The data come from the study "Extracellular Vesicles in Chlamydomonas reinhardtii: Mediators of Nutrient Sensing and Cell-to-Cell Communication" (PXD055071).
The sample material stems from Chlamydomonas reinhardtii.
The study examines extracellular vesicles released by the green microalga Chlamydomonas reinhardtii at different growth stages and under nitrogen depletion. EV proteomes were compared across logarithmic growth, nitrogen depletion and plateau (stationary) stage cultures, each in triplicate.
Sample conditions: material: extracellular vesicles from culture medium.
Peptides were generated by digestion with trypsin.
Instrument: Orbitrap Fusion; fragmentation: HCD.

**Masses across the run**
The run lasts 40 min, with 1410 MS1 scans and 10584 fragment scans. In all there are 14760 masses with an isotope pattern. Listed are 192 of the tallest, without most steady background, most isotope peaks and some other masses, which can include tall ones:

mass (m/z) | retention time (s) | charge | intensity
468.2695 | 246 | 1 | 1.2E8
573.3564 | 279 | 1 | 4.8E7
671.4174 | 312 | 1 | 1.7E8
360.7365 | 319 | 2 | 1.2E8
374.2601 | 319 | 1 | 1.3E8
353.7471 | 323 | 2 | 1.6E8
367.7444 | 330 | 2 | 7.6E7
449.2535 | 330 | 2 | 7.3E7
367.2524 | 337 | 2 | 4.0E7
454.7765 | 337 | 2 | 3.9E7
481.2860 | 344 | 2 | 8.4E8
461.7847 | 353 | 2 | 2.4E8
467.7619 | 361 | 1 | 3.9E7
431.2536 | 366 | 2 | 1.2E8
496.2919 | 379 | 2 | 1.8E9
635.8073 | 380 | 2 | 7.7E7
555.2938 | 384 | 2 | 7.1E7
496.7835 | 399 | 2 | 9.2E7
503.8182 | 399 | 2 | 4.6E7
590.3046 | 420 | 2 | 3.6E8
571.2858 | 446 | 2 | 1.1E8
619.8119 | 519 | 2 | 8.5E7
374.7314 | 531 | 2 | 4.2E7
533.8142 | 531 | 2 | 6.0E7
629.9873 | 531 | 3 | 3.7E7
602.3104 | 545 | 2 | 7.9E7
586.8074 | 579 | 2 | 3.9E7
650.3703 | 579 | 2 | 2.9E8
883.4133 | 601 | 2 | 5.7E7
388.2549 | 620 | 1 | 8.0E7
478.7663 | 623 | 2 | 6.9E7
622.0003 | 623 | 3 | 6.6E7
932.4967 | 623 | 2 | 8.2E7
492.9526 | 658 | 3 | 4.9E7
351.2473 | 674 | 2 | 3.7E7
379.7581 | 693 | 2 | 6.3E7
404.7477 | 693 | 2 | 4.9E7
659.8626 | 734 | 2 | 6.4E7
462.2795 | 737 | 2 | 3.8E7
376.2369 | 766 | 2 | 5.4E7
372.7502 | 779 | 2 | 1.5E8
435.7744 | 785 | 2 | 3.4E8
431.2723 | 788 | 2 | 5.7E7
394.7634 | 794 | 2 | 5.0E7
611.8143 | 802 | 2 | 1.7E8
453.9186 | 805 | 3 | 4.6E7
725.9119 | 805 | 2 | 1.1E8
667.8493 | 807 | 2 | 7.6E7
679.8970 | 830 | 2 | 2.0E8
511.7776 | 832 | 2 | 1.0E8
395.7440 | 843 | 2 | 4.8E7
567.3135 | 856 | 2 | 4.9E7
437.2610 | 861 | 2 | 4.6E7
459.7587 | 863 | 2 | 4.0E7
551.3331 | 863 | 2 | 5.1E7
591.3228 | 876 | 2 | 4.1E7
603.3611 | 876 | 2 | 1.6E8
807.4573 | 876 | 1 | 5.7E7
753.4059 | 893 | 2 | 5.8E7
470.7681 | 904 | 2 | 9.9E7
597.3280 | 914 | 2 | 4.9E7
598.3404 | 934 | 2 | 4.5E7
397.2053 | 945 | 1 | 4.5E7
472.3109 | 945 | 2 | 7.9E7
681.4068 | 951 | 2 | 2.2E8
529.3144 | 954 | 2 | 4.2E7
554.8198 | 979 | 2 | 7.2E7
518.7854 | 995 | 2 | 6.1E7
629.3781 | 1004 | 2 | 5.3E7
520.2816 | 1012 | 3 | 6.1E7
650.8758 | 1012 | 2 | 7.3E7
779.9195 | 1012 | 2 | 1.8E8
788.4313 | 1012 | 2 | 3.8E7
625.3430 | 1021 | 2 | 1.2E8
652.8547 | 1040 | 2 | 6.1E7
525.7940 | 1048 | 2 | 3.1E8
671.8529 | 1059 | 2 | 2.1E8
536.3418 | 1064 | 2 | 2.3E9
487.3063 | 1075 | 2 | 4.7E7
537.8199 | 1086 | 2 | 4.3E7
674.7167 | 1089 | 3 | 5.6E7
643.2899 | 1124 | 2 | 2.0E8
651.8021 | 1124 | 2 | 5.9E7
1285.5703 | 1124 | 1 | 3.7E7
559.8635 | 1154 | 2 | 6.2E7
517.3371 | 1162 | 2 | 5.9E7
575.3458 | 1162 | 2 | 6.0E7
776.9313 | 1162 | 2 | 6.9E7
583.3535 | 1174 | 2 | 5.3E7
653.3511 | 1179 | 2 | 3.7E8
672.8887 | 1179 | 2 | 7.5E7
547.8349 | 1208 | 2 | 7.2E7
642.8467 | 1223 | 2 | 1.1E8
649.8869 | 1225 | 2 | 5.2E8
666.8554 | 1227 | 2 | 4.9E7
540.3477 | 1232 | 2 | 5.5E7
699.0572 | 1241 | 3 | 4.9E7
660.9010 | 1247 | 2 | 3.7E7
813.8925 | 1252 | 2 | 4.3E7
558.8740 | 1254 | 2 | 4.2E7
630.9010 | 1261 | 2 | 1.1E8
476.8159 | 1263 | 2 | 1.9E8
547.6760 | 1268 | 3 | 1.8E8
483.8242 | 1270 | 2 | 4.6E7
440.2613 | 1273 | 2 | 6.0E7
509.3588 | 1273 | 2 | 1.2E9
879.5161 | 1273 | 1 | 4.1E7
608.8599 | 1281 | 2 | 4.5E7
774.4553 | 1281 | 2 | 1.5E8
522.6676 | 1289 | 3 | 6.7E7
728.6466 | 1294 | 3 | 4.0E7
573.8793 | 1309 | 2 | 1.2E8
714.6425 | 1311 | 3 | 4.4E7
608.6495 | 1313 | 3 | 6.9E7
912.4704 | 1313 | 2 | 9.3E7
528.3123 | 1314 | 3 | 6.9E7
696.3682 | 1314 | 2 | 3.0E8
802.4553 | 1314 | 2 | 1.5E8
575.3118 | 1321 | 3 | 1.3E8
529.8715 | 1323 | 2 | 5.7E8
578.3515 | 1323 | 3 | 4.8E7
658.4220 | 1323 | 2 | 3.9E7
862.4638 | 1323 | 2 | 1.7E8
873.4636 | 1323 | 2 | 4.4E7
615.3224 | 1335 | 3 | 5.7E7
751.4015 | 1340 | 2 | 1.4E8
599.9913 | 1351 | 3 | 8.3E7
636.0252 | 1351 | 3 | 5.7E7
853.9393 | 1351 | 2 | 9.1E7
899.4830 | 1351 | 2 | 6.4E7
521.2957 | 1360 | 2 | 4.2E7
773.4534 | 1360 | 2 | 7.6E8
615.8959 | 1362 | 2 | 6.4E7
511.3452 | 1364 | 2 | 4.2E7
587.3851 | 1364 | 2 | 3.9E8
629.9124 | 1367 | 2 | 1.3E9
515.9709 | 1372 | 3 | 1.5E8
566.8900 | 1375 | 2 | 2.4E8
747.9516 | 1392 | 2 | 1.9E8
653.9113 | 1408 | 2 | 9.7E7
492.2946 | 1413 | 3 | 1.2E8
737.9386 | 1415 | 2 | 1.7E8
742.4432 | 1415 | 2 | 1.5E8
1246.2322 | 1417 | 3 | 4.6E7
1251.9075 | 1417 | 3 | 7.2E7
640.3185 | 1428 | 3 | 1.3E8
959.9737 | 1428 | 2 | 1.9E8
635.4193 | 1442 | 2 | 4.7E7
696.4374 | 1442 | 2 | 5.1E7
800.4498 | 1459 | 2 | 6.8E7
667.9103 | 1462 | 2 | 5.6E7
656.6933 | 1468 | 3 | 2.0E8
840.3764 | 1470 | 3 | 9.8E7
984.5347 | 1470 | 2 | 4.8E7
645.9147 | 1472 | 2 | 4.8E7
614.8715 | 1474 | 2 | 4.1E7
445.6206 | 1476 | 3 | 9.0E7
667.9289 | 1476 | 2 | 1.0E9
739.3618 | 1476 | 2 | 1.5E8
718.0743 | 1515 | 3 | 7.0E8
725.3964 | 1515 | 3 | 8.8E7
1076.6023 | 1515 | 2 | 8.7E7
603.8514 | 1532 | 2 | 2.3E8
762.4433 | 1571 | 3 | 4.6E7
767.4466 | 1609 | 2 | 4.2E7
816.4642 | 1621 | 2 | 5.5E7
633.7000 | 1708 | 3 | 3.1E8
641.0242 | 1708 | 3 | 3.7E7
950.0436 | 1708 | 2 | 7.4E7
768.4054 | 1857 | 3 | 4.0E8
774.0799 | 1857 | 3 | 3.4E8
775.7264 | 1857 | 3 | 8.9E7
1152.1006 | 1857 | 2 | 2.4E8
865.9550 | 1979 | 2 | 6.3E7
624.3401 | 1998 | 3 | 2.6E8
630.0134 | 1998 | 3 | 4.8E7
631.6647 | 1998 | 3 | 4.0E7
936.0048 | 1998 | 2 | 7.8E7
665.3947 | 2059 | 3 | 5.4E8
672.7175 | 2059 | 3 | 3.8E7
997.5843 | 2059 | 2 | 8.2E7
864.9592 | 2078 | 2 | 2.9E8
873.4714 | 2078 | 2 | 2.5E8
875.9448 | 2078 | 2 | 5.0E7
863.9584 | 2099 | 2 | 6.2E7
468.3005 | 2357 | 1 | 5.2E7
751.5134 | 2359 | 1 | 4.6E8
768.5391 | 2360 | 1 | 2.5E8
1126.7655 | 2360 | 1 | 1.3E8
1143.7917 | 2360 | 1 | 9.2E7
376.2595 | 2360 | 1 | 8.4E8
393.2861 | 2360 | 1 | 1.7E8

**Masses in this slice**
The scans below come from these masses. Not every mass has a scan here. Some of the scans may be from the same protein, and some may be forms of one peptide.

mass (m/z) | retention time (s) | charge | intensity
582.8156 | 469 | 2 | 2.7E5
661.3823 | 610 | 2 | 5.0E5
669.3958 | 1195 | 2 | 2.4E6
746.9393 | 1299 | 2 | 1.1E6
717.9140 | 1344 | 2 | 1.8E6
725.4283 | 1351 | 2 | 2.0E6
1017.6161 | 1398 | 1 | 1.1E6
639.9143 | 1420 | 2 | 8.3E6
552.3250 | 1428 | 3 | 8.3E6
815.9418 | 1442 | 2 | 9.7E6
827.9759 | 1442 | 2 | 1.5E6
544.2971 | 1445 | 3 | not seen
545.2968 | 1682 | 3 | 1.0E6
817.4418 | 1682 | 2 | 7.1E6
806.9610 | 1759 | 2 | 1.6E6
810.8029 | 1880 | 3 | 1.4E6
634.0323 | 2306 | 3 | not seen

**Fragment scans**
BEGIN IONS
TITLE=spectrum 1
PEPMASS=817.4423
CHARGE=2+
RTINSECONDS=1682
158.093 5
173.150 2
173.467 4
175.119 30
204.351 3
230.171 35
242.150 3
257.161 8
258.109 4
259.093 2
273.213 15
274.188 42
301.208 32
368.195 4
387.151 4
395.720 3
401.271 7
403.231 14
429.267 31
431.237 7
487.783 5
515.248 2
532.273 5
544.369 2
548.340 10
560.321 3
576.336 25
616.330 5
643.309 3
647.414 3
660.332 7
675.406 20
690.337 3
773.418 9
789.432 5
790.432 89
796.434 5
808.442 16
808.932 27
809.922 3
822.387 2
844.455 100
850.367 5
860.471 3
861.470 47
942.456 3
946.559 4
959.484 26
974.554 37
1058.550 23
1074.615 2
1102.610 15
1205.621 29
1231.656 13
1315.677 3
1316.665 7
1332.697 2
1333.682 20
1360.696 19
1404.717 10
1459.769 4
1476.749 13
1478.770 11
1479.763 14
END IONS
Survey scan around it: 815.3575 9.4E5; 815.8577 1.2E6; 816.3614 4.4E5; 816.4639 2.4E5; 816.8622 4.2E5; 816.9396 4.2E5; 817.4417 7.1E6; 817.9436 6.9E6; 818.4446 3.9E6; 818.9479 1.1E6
Fragment matches: 175.119 [y1 +R] | 274.188 [y2 +V] | 403.231 [y3 +E] | 532.273 [y4 +E] | 660.332 [y5 +Q] | 773.418 [y6 +L] | 844.455 [y7 +A] | 959.484 [y8 +D] | 1058.550 [y9 +V] | 1205.621 [y10 +F] | 1333.682 [y11 +Q] | 301.208 [b1 +[TMT6plex]-A] | 429.267 [b2 +Q] | 576.336 [b3 +F] | 675.406 [b4 +V] | 790.432 [b5 +D] | 861.470 [b6 +A] | 974.554 [b7 +L] | 1102.610 [b8 +Q] | 1231.656 [b9 +E] | 1360.696 [b10 +E] | 1459.769 [b11 +V] | 158.093 [y1-NH3] | 257.161 [y2-NH3] | 515.248 [y4-NH3] | 643.309 [y5-NH3] | 942.456 [y8-NH3] | 1315.677 [y11-H2O] | 273.213 [a1] | 401.271 [a2] | 548.340 [a3] | 647.414 [a4] | 946.559 [a7] | 1074.615 [a8] | 1332.697 [a10] | 808.442 [p-H2O++] | 808.932 [p-NH3++] | 242.150 [internal-LQ] | 258.109 [internal-QE] | 259.093 [internal-EE] | 387.151 [internal-QEE] | 230.171 [tag ion]
Peptide matches: {"[TMT6plex]-AQFVDALQEEVR": "confident, 99%"}

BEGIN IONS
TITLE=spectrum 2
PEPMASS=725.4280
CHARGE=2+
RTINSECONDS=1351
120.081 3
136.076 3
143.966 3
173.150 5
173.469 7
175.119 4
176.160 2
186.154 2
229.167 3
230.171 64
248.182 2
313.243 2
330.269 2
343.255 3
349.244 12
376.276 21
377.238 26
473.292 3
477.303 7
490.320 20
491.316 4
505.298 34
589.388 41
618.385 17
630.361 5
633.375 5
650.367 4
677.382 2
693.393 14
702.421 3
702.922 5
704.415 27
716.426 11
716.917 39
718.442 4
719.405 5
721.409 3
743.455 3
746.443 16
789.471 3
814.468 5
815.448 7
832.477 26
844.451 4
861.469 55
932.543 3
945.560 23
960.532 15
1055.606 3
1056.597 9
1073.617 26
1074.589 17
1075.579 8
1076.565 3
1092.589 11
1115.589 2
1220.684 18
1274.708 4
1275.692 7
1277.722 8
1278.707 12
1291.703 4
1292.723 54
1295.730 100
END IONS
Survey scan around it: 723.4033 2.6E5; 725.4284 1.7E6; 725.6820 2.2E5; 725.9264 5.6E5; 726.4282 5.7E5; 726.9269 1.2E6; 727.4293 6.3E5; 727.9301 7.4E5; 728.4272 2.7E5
Fragment matches: 376.276 [y1 +K[TMT6plex]] | 490.320 [y2 +N] | 589.388 [y3 +V] | 704.415 [y4 +D] | 832.477 [y5 +Q] | 945.560 [y6 +L] | 1073.617 [y7 +Q] | 377.238 [b1 +[TMT6plex]-F] | 505.298 [b2 +Q] | 618.385 [b3 +L] | 746.443 [b4 +Q] | 861.469 [b5 +D] | 960.532 [b6 +V] | 1074.589 [b7 +N] | 473.292 [y2-NH3] | 814.468 [y5-H2O] | 815.448 [y5-NH3] | 1055.606 [y7-H2O] | 1056.597 [y7-NH3] | 349.244 [a1] | 477.303 [a2] | 718.442 [a4] | 932.543 [a6] | 716.426 [p-H2O++] | 716.917 [p-NH3++] | 120.081 [F immonium] | 230.171 [tag ion]
Peptide matches: {"[TMT6plex]-FQLQDVNK[TMT6plex]": "confident, 99%"}

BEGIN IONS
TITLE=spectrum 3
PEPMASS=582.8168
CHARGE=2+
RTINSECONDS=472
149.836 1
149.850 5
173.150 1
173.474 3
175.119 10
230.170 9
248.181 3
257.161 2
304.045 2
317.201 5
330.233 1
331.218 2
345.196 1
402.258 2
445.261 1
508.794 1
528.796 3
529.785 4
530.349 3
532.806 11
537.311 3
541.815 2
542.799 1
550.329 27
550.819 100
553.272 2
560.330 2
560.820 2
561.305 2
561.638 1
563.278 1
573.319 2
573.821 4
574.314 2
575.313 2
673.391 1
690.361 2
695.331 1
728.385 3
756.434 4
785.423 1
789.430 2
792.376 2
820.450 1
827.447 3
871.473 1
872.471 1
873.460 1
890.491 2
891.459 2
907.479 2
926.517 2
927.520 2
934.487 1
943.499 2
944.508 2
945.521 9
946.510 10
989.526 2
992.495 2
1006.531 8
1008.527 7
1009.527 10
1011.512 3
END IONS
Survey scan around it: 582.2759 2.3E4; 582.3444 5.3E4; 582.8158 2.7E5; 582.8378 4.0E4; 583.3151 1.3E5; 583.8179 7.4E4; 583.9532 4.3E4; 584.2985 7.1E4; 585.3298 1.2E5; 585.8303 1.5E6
Fragment matches: 175.119 [y1 +R] | 673.391 [y6] | 820.450 [y7 +M[Oxidation]] | 345.196 [b1 +[TMT6plex]-D] | 563.278 [b3 +M[Oxidation]A] | 792.376 [b5 +QT] | 891.459 [b6 +V] | 257.161 [y2-NH3] | 756.434 [y7-CH4SO] | 827.447 [b6-CH4SO] | 926.517 [b7-CH4SO] | 317.201 [a1] | 550.819 [p-CH4SO++] | 573.821 [p-H2O++] | 574.314 [p-NH3++] | 230.170 [tag ion] | 927.520 [b7-CH4SO iso1]
Peptide matches: {"[TMT6plex]-DM[Oxidation]AQTVVR": "likely, 80%"}

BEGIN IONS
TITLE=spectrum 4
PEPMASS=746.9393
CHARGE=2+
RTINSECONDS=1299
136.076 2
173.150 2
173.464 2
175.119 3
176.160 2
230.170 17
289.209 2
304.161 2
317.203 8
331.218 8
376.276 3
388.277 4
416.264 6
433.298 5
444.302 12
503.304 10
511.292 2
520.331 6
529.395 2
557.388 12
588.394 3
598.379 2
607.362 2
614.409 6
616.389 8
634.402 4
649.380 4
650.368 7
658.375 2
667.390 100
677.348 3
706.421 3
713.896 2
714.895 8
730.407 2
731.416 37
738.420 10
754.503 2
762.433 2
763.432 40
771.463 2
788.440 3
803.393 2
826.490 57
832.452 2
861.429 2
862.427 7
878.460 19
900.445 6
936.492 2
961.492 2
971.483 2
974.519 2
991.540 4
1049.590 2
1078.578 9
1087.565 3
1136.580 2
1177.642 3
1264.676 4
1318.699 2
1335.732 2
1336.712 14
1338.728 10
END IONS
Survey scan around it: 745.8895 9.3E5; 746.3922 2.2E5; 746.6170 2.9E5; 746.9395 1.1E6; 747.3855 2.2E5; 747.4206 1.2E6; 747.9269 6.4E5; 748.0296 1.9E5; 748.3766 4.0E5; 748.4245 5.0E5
Fragment matches: 175.119 [y1 +R] | 416.264 [y3 +LQ] | 667.390 [y6 +PPG] | 936.492 [y9 +GPD] | 331.218 [b1 +[TMT6plex]-T] | 444.302 [b2 +I] | 557.388 [b3 +I] | 614.409 [b4 +G] | 826.490 [b6 +PD] | 650.368 [y6-NH3] | 529.395 [a3] | 738.420 [p-NH3++] | 230.170 [tag ion]
Peptide matches: {"[TMT6plex]-TIIGPDPPGLQR": "confident, 99%"}

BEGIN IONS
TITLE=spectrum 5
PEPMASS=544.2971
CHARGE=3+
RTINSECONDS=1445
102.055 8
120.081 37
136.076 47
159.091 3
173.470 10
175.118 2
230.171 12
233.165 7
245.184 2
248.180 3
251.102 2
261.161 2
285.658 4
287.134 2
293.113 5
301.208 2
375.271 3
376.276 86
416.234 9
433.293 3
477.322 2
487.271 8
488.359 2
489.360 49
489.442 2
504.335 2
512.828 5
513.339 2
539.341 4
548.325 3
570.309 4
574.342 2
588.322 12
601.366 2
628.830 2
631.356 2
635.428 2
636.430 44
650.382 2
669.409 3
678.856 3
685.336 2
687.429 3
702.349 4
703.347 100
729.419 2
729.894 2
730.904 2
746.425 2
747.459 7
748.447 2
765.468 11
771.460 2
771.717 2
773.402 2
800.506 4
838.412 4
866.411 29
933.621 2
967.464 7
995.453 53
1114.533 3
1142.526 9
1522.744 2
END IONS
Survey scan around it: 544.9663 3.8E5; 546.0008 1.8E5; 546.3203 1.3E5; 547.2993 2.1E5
Fragment matches: 376.276 [y1 +K[TMT6plex]] | 489.360 [y2 +I] | 245.184 [y2++] | 636.430 [y3 +F] | 765.468 [y4 +E] | 301.208 [b1 +[TMT6plex]-A] | 416.234 [b2 +D] | 487.271 [b3 +A] | 588.322 [b4 +T] | 703.347 [b5 +D] | 866.411 [b6 +Y] | 995.453 [b7 +E] | 1142.526 [b8 +F] | 747.459 [y4-H2O] | 748.447 [y4-NH3] | 570.309 [b4-H2O] | 685.336 [b5-H2O] | 838.412 [a6] | 967.464 [a7] | 1114.533 [a8] | 233.165 [internal-FI-CO] | 261.161 [internal-FI] | 293.113 [internal-YE] | 102.055 [E immonium] | 120.081 [F immonium] | 136.076 [Y immonium] | 230.171 [tag ion]
Peptide matches: {"[TMT6plex]-ADATDYEFIK[TMT6plex]": "confident, 99%"}

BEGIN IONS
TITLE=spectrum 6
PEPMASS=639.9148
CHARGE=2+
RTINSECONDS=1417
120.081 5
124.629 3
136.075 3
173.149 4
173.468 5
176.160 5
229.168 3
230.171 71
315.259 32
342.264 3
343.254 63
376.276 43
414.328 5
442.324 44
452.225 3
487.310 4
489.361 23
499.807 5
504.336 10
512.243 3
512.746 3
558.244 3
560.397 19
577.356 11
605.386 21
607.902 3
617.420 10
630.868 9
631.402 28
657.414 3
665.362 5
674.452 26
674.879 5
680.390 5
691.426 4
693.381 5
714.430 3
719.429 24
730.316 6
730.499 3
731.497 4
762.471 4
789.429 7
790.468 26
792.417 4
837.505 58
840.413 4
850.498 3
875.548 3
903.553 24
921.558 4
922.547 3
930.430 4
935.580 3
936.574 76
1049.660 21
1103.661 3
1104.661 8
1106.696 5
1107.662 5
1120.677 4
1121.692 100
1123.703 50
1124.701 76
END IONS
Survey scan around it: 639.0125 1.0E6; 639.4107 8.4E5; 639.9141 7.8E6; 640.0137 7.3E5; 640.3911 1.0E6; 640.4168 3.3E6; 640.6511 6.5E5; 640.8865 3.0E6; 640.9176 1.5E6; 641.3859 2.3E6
Fragment matches: 376.276 [y1 +K[TMT6plex]] | 489.361 [y2 +L] | 560.397 [y3 +A] | 837.505 [y5 +YN] | 936.574 [y6 +V] | 343.254 [b1 +[TMT6plex]-I] | 442.324 [b2 +V] | 605.386 [b3 +Y] | 719.429 [b4 +N] | 790.468 [b5 +A] | 903.553 [b6 +L] | 657.414 [y4-NH3] | 315.259 [a1] | 414.328 [a2] | 762.471 [a5] | 631.402 [p-NH3++] | 136.075 [Y immonium] | 230.171 [tag ion]
Peptide matches: {"[TMT6plex]-IVYNALK[TMT6plex]": "confident, 99%"}
Probable co-eluting peptide: [TMT6plex]-ALYPEDASIYDNYR/3 at m/z 640.32, with 452.225 [y3] | 577.356 [b3] | 730.316 [y5] | 930.430 [y7]

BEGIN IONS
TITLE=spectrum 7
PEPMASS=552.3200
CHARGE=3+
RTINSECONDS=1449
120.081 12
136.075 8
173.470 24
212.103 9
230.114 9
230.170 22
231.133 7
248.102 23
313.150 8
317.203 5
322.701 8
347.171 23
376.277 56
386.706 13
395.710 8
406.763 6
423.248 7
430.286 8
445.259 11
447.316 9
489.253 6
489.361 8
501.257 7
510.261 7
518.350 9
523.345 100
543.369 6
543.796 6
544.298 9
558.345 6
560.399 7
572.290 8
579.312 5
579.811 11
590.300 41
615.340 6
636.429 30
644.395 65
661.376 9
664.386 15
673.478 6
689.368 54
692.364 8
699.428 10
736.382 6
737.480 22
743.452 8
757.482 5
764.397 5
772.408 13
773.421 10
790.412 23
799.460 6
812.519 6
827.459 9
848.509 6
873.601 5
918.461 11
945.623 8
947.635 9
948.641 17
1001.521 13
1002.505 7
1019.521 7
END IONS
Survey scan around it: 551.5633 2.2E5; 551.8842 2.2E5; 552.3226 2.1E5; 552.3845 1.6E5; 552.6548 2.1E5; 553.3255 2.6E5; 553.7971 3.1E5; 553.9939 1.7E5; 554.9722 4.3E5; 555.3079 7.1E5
Fragment matches: 376.277 [y1 +K[TMT6plex]] | 523.345 [y2 +F] | 636.429 [y3 +L] | 737.480 [y4 +T] | 489.253 [b3 +[TMT6plex]-DGS] | 590.300 [b4 +T] | 689.368 [b5 +V] | 790.412 [b6 +T] | 1019.521 [b8 +QT] | 848.509 [y5-NH3] | 572.290 [b4-H2O] | 772.408 [b6-H2O] | 1001.521 [b8-H2O] | 1002.505 [b8-NH3] | 317.203 [a1] | 661.376 [a5] | 212.103 [internal-TQ-H2O] | 230.114 [internal-TQ] | 120.081 [F immonium] | 230.170 [tag ion]
Peptide matches: {"[TMT6plex]-DGSTVTQTLFK[TMT6plex]": "confident, 99%"}

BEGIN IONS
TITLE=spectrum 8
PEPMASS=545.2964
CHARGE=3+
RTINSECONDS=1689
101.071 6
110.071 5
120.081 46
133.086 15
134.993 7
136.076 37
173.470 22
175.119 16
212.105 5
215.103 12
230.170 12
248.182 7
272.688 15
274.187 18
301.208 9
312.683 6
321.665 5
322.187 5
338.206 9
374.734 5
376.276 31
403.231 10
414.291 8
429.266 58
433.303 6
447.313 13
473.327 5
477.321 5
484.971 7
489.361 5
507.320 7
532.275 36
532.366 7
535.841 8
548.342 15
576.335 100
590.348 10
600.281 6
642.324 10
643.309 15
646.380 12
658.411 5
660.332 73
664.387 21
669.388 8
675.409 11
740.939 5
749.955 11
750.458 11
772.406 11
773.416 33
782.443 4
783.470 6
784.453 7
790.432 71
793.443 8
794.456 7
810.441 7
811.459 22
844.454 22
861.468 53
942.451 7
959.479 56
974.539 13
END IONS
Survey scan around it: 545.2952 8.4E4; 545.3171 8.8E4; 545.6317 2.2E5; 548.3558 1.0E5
Same neutral mass as scan 1, at another charge and at about the same time. Recurring here: scan 1's y1, y2, y3, y4, y5, y6, y7 and y8.
Fragment matches: 175.119 [y1 +R] | 274.187 [y2 +V] | 403.231 [y3 +E] | 532.275 [y4 +E] | 660.332 [y5 +Q] | 773.416 [y6 +L] | 844.454 [y7 +A] | 959.479 [y8 +D] | 301.208 [b1 +[TMT6plex]-A] | 429.266 [b2 +Q] | 576.335 [b3 +F] | 675.409 [b4 +V] | 790.432 [b5 +D] | 861.468 [b6 +A] | 642.324 [y5-H2O] | 643.309 [y5-NH3] | 321.665 [y5-H2O++] | 942.451 [y8-NH3] | 548.342 [a3] | 215.103 [internal-VD] | 101.071 [Q immonium] | 120.081 [F immonium] | 230.170 [tag ion]
Peptide matches: {"[TMT6plex]-AQFVDALQEEVR": "confident, 99%"}

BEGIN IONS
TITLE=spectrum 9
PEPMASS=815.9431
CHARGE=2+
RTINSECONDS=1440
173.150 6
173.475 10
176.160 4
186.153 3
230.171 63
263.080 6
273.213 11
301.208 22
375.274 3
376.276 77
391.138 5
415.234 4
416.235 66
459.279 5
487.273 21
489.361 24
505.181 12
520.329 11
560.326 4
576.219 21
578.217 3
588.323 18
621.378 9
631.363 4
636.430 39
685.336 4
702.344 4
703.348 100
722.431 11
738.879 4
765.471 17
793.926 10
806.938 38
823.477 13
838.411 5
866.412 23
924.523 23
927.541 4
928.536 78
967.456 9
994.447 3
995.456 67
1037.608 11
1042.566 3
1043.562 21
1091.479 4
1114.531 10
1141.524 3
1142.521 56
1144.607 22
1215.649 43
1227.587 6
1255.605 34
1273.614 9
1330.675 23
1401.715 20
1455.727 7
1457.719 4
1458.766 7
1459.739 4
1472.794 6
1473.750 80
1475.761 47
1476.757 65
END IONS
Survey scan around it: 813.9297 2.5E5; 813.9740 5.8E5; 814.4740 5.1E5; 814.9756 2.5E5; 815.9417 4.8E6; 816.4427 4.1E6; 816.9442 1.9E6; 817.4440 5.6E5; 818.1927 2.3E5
The same neutral mass as scan 5, at another charge and at about the same time. The peaks in common include scan 5's b5, b6, b7, b8, y1, y2, y3 and y4.
Fragment matches: 376.276 [y1 +K[TMT6plex]] | 489.361 [y2 +I] | 636.430 [y3 +F] | 765.471 [y4 +E] | 928.536 [y5 +Y] | 1043.562 [y6 +D] | 1144.607 [y7 +T] | 1215.649 [y8 +A] | 1330.675 [y9 +D] | 301.208 [b1 +[TMT6plex]-A] | 416.235 [b2 +D] | 487.273 [b3 +A] | 588.323 [b4 +T] | 703.348 [b5 +D] | 866.412 [b6 +Y] | 995.456 [b7 +E] | 1142.521 [b8 +F] | 1255.605 [b9 +I] | 685.336 [b5-H2O] | 273.213 [a1] | 459.279 [a3] | 560.326 [a4] | 838.411 [a6] | 967.456 [a7] | 1114.531 [a8] | 806.938 [p-H2O++] | 230.171 [tag ion]
Peptide matches: {"[TMT6plex]-ADATDYEFIK[TMT6plex]": "confident, 99%"}

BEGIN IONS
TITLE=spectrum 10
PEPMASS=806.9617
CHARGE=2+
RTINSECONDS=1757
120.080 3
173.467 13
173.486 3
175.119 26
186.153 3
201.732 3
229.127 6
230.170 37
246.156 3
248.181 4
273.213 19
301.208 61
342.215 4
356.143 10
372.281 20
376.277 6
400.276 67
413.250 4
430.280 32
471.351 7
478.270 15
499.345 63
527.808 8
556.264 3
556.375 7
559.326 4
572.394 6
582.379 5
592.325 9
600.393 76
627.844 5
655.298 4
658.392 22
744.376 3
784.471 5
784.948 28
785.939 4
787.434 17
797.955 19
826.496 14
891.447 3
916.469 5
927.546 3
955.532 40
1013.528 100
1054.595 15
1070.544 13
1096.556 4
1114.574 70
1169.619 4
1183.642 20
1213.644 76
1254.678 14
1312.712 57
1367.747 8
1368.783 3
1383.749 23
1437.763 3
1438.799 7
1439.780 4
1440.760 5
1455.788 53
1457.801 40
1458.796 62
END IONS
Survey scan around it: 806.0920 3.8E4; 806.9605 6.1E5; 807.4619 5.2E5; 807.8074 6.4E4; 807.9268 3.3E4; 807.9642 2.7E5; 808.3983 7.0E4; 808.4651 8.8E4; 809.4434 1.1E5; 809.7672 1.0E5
Fragment matches: 175.119 [y1 +R] | 246.156 [y2 +A] | 430.280 [y4 +AL] | 559.326 [y5 +E] | 658.392 [y6 +V] | 787.434 [y7 +E] | 916.469 [y8 +E] | 1013.528 [y9 +P] | 1114.574 [y10 +T] | 1213.644 [y11 +V] | 1312.712 [y12 +V] | 301.208 [b1 +[TMT6plex]-A] | 400.276 [b2 +V] | 499.345 [b3 +V] | 600.393 [b4 +T] | 826.496 [b6 +PE] | 955.532 [b7 +E] | 1054.595 [b8 +V] | 1183.642 [b9 +E] | 1254.678 [b10 +A] | 1438.799 [b12 +LA] | 229.127 [y2-NH3] | 342.215 [y3-NH3] | 413.250 [y4-NH3] | 1096.556 [y10-H2O] | 582.379 [b4-H2O] | 273.213 [a1] | 372.281 [a2] | 471.351 [a3] | 572.394 [a4] | 797.955 [p-H2O++] | 356.143 [internal-PEE] | 655.298 [internal-PEEVEA] | 230.170 [tag ion]
Peptide matches: {"[TMT6plex]-AVVTPEEVEALAR": "confident, 99%"}

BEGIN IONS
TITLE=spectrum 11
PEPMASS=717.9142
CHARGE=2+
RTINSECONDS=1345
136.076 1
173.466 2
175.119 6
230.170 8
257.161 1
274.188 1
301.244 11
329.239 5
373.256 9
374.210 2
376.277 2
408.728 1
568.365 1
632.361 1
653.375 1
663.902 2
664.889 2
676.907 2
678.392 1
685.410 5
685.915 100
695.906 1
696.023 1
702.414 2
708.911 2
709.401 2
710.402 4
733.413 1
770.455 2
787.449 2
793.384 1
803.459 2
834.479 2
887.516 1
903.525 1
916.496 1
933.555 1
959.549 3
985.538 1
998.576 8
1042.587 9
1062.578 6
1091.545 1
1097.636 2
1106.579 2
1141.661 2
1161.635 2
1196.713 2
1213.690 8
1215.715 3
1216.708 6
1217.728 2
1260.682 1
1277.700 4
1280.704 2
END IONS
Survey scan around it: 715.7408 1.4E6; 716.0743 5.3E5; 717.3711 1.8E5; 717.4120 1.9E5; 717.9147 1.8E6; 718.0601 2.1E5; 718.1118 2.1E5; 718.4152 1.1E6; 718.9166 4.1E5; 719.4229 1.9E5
Fragment matches: 175.119 [y1 +R] | 274.188 [y2 +V] | 373.256 [y3 +V] | 702.414 [y6 +TLD] | 803.459 [y7 +T] | 959.549 [y9 +GV] | 1106.579 [y10 +M[Oxidation]] | 329.239 [b1 +[TMT6plex]-V] | 632.361 [b4 +M[Oxidation]GV] | 733.413 [b5 +T] | 1062.578 [b8 +TLD] | 1161.635 [b9 +V] | 1260.682 [b10 +V] | 257.161 [y2-NH3] | 1042.587 [y10-CH4SO] | 568.365 [b4-CH4SO] | 770.455 [b6-CH4SO] | 998.576 [b8-CH4SO] | 1097.636 [b9-CH4SO] | 1196.713 [b10-CH4SO] | 301.244 [a1] | 685.915 [p-CH4SO++] | 708.911 [p-H2O++] | 709.401 [p-NH3++] | 230.170 [tag ion]
Peptide matches: {"[TMT6plex]-VM[Oxidation]GVTTLDVVR": "confident, 99%"}

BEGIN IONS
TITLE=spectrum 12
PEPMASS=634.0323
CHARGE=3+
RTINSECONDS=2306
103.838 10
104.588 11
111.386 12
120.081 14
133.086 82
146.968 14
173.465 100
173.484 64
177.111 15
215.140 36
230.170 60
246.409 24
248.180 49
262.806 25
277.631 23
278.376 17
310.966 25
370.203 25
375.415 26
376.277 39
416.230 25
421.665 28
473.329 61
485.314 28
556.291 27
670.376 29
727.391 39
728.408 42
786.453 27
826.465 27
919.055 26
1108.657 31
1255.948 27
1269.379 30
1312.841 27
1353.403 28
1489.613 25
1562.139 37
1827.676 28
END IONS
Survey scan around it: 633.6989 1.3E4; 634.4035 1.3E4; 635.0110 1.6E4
Fragment matches: -
Peptide matches: unidentified

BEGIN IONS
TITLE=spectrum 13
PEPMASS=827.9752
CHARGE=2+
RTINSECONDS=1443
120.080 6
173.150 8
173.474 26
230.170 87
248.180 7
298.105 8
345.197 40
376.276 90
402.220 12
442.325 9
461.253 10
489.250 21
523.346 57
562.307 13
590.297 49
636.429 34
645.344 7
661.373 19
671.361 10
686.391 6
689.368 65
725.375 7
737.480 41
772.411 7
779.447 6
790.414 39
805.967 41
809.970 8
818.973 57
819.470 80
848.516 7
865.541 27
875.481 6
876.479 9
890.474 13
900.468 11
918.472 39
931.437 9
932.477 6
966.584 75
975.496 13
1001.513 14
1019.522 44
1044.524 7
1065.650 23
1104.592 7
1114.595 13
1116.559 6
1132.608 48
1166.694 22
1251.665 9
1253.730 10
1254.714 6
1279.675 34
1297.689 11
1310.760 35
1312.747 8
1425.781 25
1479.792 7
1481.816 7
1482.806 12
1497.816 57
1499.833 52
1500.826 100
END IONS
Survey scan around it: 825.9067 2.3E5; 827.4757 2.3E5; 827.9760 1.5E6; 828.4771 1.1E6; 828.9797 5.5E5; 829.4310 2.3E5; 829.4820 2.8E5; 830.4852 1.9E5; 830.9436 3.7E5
Same neutral mass as scan 7, in a different charge state and at about the same time. Recurring here: scan 7's b4, b5, b6, b8, y1, y2, y3 and y4.
Fragment matches: 376.276 [y1 +K[TMT6plex]] | 523.346 [y2 +F] | 636.429 [y3 +L] | 737.480 [y4 +T] | 865.541 [y5 +Q] | 966.584 [y6 +T] | 1065.650 [y7 +V] | 1166.694 [y8 +T] | 1253.730 [y9 +S] | 1310.760 [y10 +G] | 345.197 [b1 +[TMT6plex]-D] | 402.220 [b2 +G] | 489.250 [b3 +S] | 590.297 [b4 +T] | 689.368 [b5 +V] | 790.414 [b6 +T] | 918.472 [b7 +Q] | 1019.522 [b8 +T] | 1132.608 [b9 +L] | 1279.675 [b10 +F] | 848.516 [y5-NH3] | 671.361 [b5-H2O] | 772.411 [b6-H2O] | 900.468 [b7-H2O] | 1001.513 [b8-H2O] | 1114.595 [b9-H2O] | 461.253 [a3] | 562.307 [a4] | 661.373 [a5] | 890.474 [a7] | 818.973 [p-H2O++] | 819.470 [p-NH3++] | 120.080 [F immonium] | 230.170 [tag ion]
Peptide matches: {"[TMT6plex]-DGSTVTQTLFK[TMT6plex]": "confident, 99%"}

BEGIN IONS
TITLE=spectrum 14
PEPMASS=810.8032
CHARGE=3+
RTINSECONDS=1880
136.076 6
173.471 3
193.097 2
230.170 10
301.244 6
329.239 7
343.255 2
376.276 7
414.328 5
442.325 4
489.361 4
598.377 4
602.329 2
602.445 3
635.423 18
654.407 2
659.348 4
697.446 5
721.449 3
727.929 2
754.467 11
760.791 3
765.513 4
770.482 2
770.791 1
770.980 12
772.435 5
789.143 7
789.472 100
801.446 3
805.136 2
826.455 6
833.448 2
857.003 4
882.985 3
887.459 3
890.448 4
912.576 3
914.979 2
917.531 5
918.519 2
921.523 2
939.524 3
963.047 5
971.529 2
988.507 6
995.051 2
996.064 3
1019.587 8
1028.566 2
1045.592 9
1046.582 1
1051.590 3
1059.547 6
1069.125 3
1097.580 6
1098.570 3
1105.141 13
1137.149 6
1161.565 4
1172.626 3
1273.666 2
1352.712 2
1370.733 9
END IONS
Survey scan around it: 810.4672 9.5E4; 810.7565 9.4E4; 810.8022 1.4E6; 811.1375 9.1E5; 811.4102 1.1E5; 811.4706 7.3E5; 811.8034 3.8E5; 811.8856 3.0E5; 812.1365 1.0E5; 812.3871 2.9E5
Fragment matches: 376.276 [y1 +K[TMT6plex]] | 489.361 [y2 +I] | 602.445 [y3 +I] | 765.513 [y4 +Y] | 912.576 [y5 +F] | 635.423 [y6++ +K[TMT6plex]] | 721.449 [y8++ +GD] | 770.980 [y9++ +V] | 857.003 [y11++ +GD] | 921.523 [y12++ +E] | 995.051 [y13++ +M[Oxidation]] | 1051.590 [y14++ +I] | 329.239 [b1 +[TMT6plex]-V] | 442.325 [b2 +I] | 890.448 [b6] | 1161.565 [b9 +VGD] | 833.448 [b11++ +K[TMT6plex]F] | 914.979 [b12++ +Y] | 971.529 [b13++ +I] | 963.047 [y13-CH4SO++] | 1019.587 [y14-CH4SO++] | 654.407 [b4-CH4SO] | 826.455 [b6-CH4SO] | 301.244 [a1] | 414.328 [a2] | 789.472 [p-CH4SO+++] | 805.136 [p-NH3+++] | 136.076 [Y immonium] | 230.170 [tag ion]
Peptide matches: {"[TMT6plex]-VIM[Oxidation]EGDVGDK[TMT6plex]FYIIK[TMT6plex]": "confident, 99%"}

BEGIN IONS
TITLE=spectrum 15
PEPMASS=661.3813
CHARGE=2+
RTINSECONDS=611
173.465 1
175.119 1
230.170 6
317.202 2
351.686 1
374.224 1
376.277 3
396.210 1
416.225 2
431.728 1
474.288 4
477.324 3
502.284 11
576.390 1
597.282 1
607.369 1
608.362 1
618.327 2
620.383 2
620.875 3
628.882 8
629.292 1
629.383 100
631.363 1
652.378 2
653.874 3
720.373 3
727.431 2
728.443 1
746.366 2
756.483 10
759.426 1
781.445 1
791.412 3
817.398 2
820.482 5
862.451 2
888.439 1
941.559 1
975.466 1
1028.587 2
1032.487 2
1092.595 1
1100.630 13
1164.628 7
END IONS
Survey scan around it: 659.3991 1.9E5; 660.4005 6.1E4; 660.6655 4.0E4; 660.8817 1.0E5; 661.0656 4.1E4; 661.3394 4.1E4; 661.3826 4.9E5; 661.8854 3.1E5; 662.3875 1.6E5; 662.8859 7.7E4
Fragment matches: 376.277 [y1 +K[TMT6plex]] | 477.324 [y2 +T] | 576.390 [y3 +V] | 820.482 [y5 +PM[Oxidation]] | 317.202 [b1 +[TMT6plex]-S] | 374.224 [b2 +G] | 502.284 [b3 +Q] | 746.366 [b5 +PM[Oxidation]] | 756.483 [y5-CH4SO] | 941.559 [y7-CH4SO] | 781.445 [b6-CH4SO] | 474.288 [a3] | 629.383 [p-CH4SO++] | 652.378 [p-H2O++] | 230.170 [tag ion]
Peptide matches: {"[TMT6plex]-SGQPM[Oxidation]VTK[TMT6plex]": "probable, 90%"}

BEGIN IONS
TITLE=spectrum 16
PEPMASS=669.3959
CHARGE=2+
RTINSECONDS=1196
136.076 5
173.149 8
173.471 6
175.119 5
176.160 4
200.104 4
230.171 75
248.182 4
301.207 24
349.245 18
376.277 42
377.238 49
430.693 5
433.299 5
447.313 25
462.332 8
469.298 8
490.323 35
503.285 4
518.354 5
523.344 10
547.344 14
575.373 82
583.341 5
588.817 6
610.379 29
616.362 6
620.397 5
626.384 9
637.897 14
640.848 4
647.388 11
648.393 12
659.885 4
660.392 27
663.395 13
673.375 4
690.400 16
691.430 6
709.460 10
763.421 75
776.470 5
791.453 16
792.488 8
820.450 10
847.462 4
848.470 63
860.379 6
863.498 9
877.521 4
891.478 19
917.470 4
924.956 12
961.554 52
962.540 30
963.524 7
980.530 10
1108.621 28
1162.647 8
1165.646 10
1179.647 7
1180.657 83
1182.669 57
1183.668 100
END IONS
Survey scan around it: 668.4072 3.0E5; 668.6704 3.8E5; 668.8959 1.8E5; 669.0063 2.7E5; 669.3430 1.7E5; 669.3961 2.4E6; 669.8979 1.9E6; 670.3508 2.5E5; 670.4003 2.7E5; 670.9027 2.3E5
Fragment matches: 376.277 [y1 +K[TMT6plex]] | 447.313 [y2 +A] | 518.354 [y3 +A] | 575.373 [y4 +G] | 690.400 [y5 +D] | 791.453 [y6 +T] | 848.470 [y7 +G] | 961.554 [y8 +L] | 377.238 [b1 +[TMT6plex]-F] | 490.323 [b2 +L] | 547.344 [b3 +G] | 648.393 [b4 +T] | 763.421 [b5 +D] | 891.478 [b7 +GA] | 673.375 [y5-NH3] | 349.245 [a1] | 462.332 [a2] | 620.397 [a4] | 660.392 [p-H2O++] | 200.104 [internal-GAA] | 230.171 [tag ion]
Peptide matches: {"[TMT6plex]-FLGTDGAAK[TMT6plex]": "confident, 99%"}

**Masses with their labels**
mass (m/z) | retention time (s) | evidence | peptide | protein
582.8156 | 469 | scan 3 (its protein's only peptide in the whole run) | [TMT6plex]-DM[Oxidation]AQTVVR (uncertain) | Sialate O-acetylesterase domain-containing protein (A0A2K3DKR4), if the peptide is right (rests on one peptide)
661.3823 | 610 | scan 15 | [TMT6plex]-SGQPM[Oxidation]VTK[TMT6plex] | rps7
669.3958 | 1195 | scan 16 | [TMT6plex]-FLGTDGAAK[TMT6plex] | Uncharacterized protein (A0A2K3CVB0)
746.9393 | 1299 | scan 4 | [TMT6plex]-TIIGPDPPGLQR | Uncharacterized protein (A0A2K3D970)
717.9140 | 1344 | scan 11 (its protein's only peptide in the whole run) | [TMT6plex]-VM[Oxidation]GVTTLDVVR | Malate dehydrogenase, mitochondrial (Q42686) (rests on one peptide)
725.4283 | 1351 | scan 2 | [TMT6plex]-FQLQDVNK[TMT6plex] | Uncharacterized protein (A0A2K3D970)
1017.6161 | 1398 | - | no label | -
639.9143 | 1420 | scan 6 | [TMT6plex]-IVYNALK[TMT6plex] | rps7
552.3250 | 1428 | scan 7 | [TMT6plex]-DGSTVTQTLFK[TMT6plex] | Uncharacterized protein (A0A2K3CVB0)
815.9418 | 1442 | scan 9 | [TMT6plex]-ADATDYEFIK[TMT6plex] | cGMP-dependent protein kinase (A8JDQ7)
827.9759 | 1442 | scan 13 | [TMT6plex]-DGSTVTQTLFK[TMT6plex] | Uncharacterized protein (A0A2K3CVB0)
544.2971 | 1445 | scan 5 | [TMT6plex]-ADATDYEFIK[TMT6plex] | cGMP-dependent protein kinase (A8JDQ7)
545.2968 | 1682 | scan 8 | [TMT6plex]-AQFVDALQEEVR | Uncharacterized protein (A8HX77)
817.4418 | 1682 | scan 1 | [TMT6plex]-AQFVDALQEEVR | Uncharacterized protein (A8HX77)
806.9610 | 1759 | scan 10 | [TMT6plex]-AVVTPEEVEALAR | Uncharacterized protein (A8HX77)
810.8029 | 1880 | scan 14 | [TMT6plex]-VIM[Oxidation]EGDVGDK[TMT6plex]FYIIK[TMT6plex] | cGMP-dependent protein kinase (A8JDQ7)
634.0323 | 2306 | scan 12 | no label | -

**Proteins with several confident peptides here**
- Scans 1, 8 and 10: 2 peptides of Uncharacterized protein (CHLRE_06g262850v5, A8HX77). These scans cover residues 49-60 and 130-142 of its 256 residues.
- Scans 2 and 4: 2 peptides of Uncharacterized protein (CHLRE_10g421300v5, A0A2K3D970). These scans cover residues 185-192 and 219-230 of its 372 residues.
- Scans 5, 9 and 14: 2 peptides of cGMP-dependent protein kinase (CHLRE_12g493250v5, A8JDQ7). These scans cover residues 54-63 and 223-237 of its 720 residues.
- Scans 6 and 15: 2 peptides of Small ribosomal subunit protein uS7c (rps7, P48267). These scans cover residues 42-48 and 113-120 of its 168 residues.
- Scans 7, 13 and 16: 2 peptides of Uncharacterized protein (CHLRE_16g677000v5, A0A2K3CVB0). These scans cover residues 21-29 and 381-391 of its 774 residues.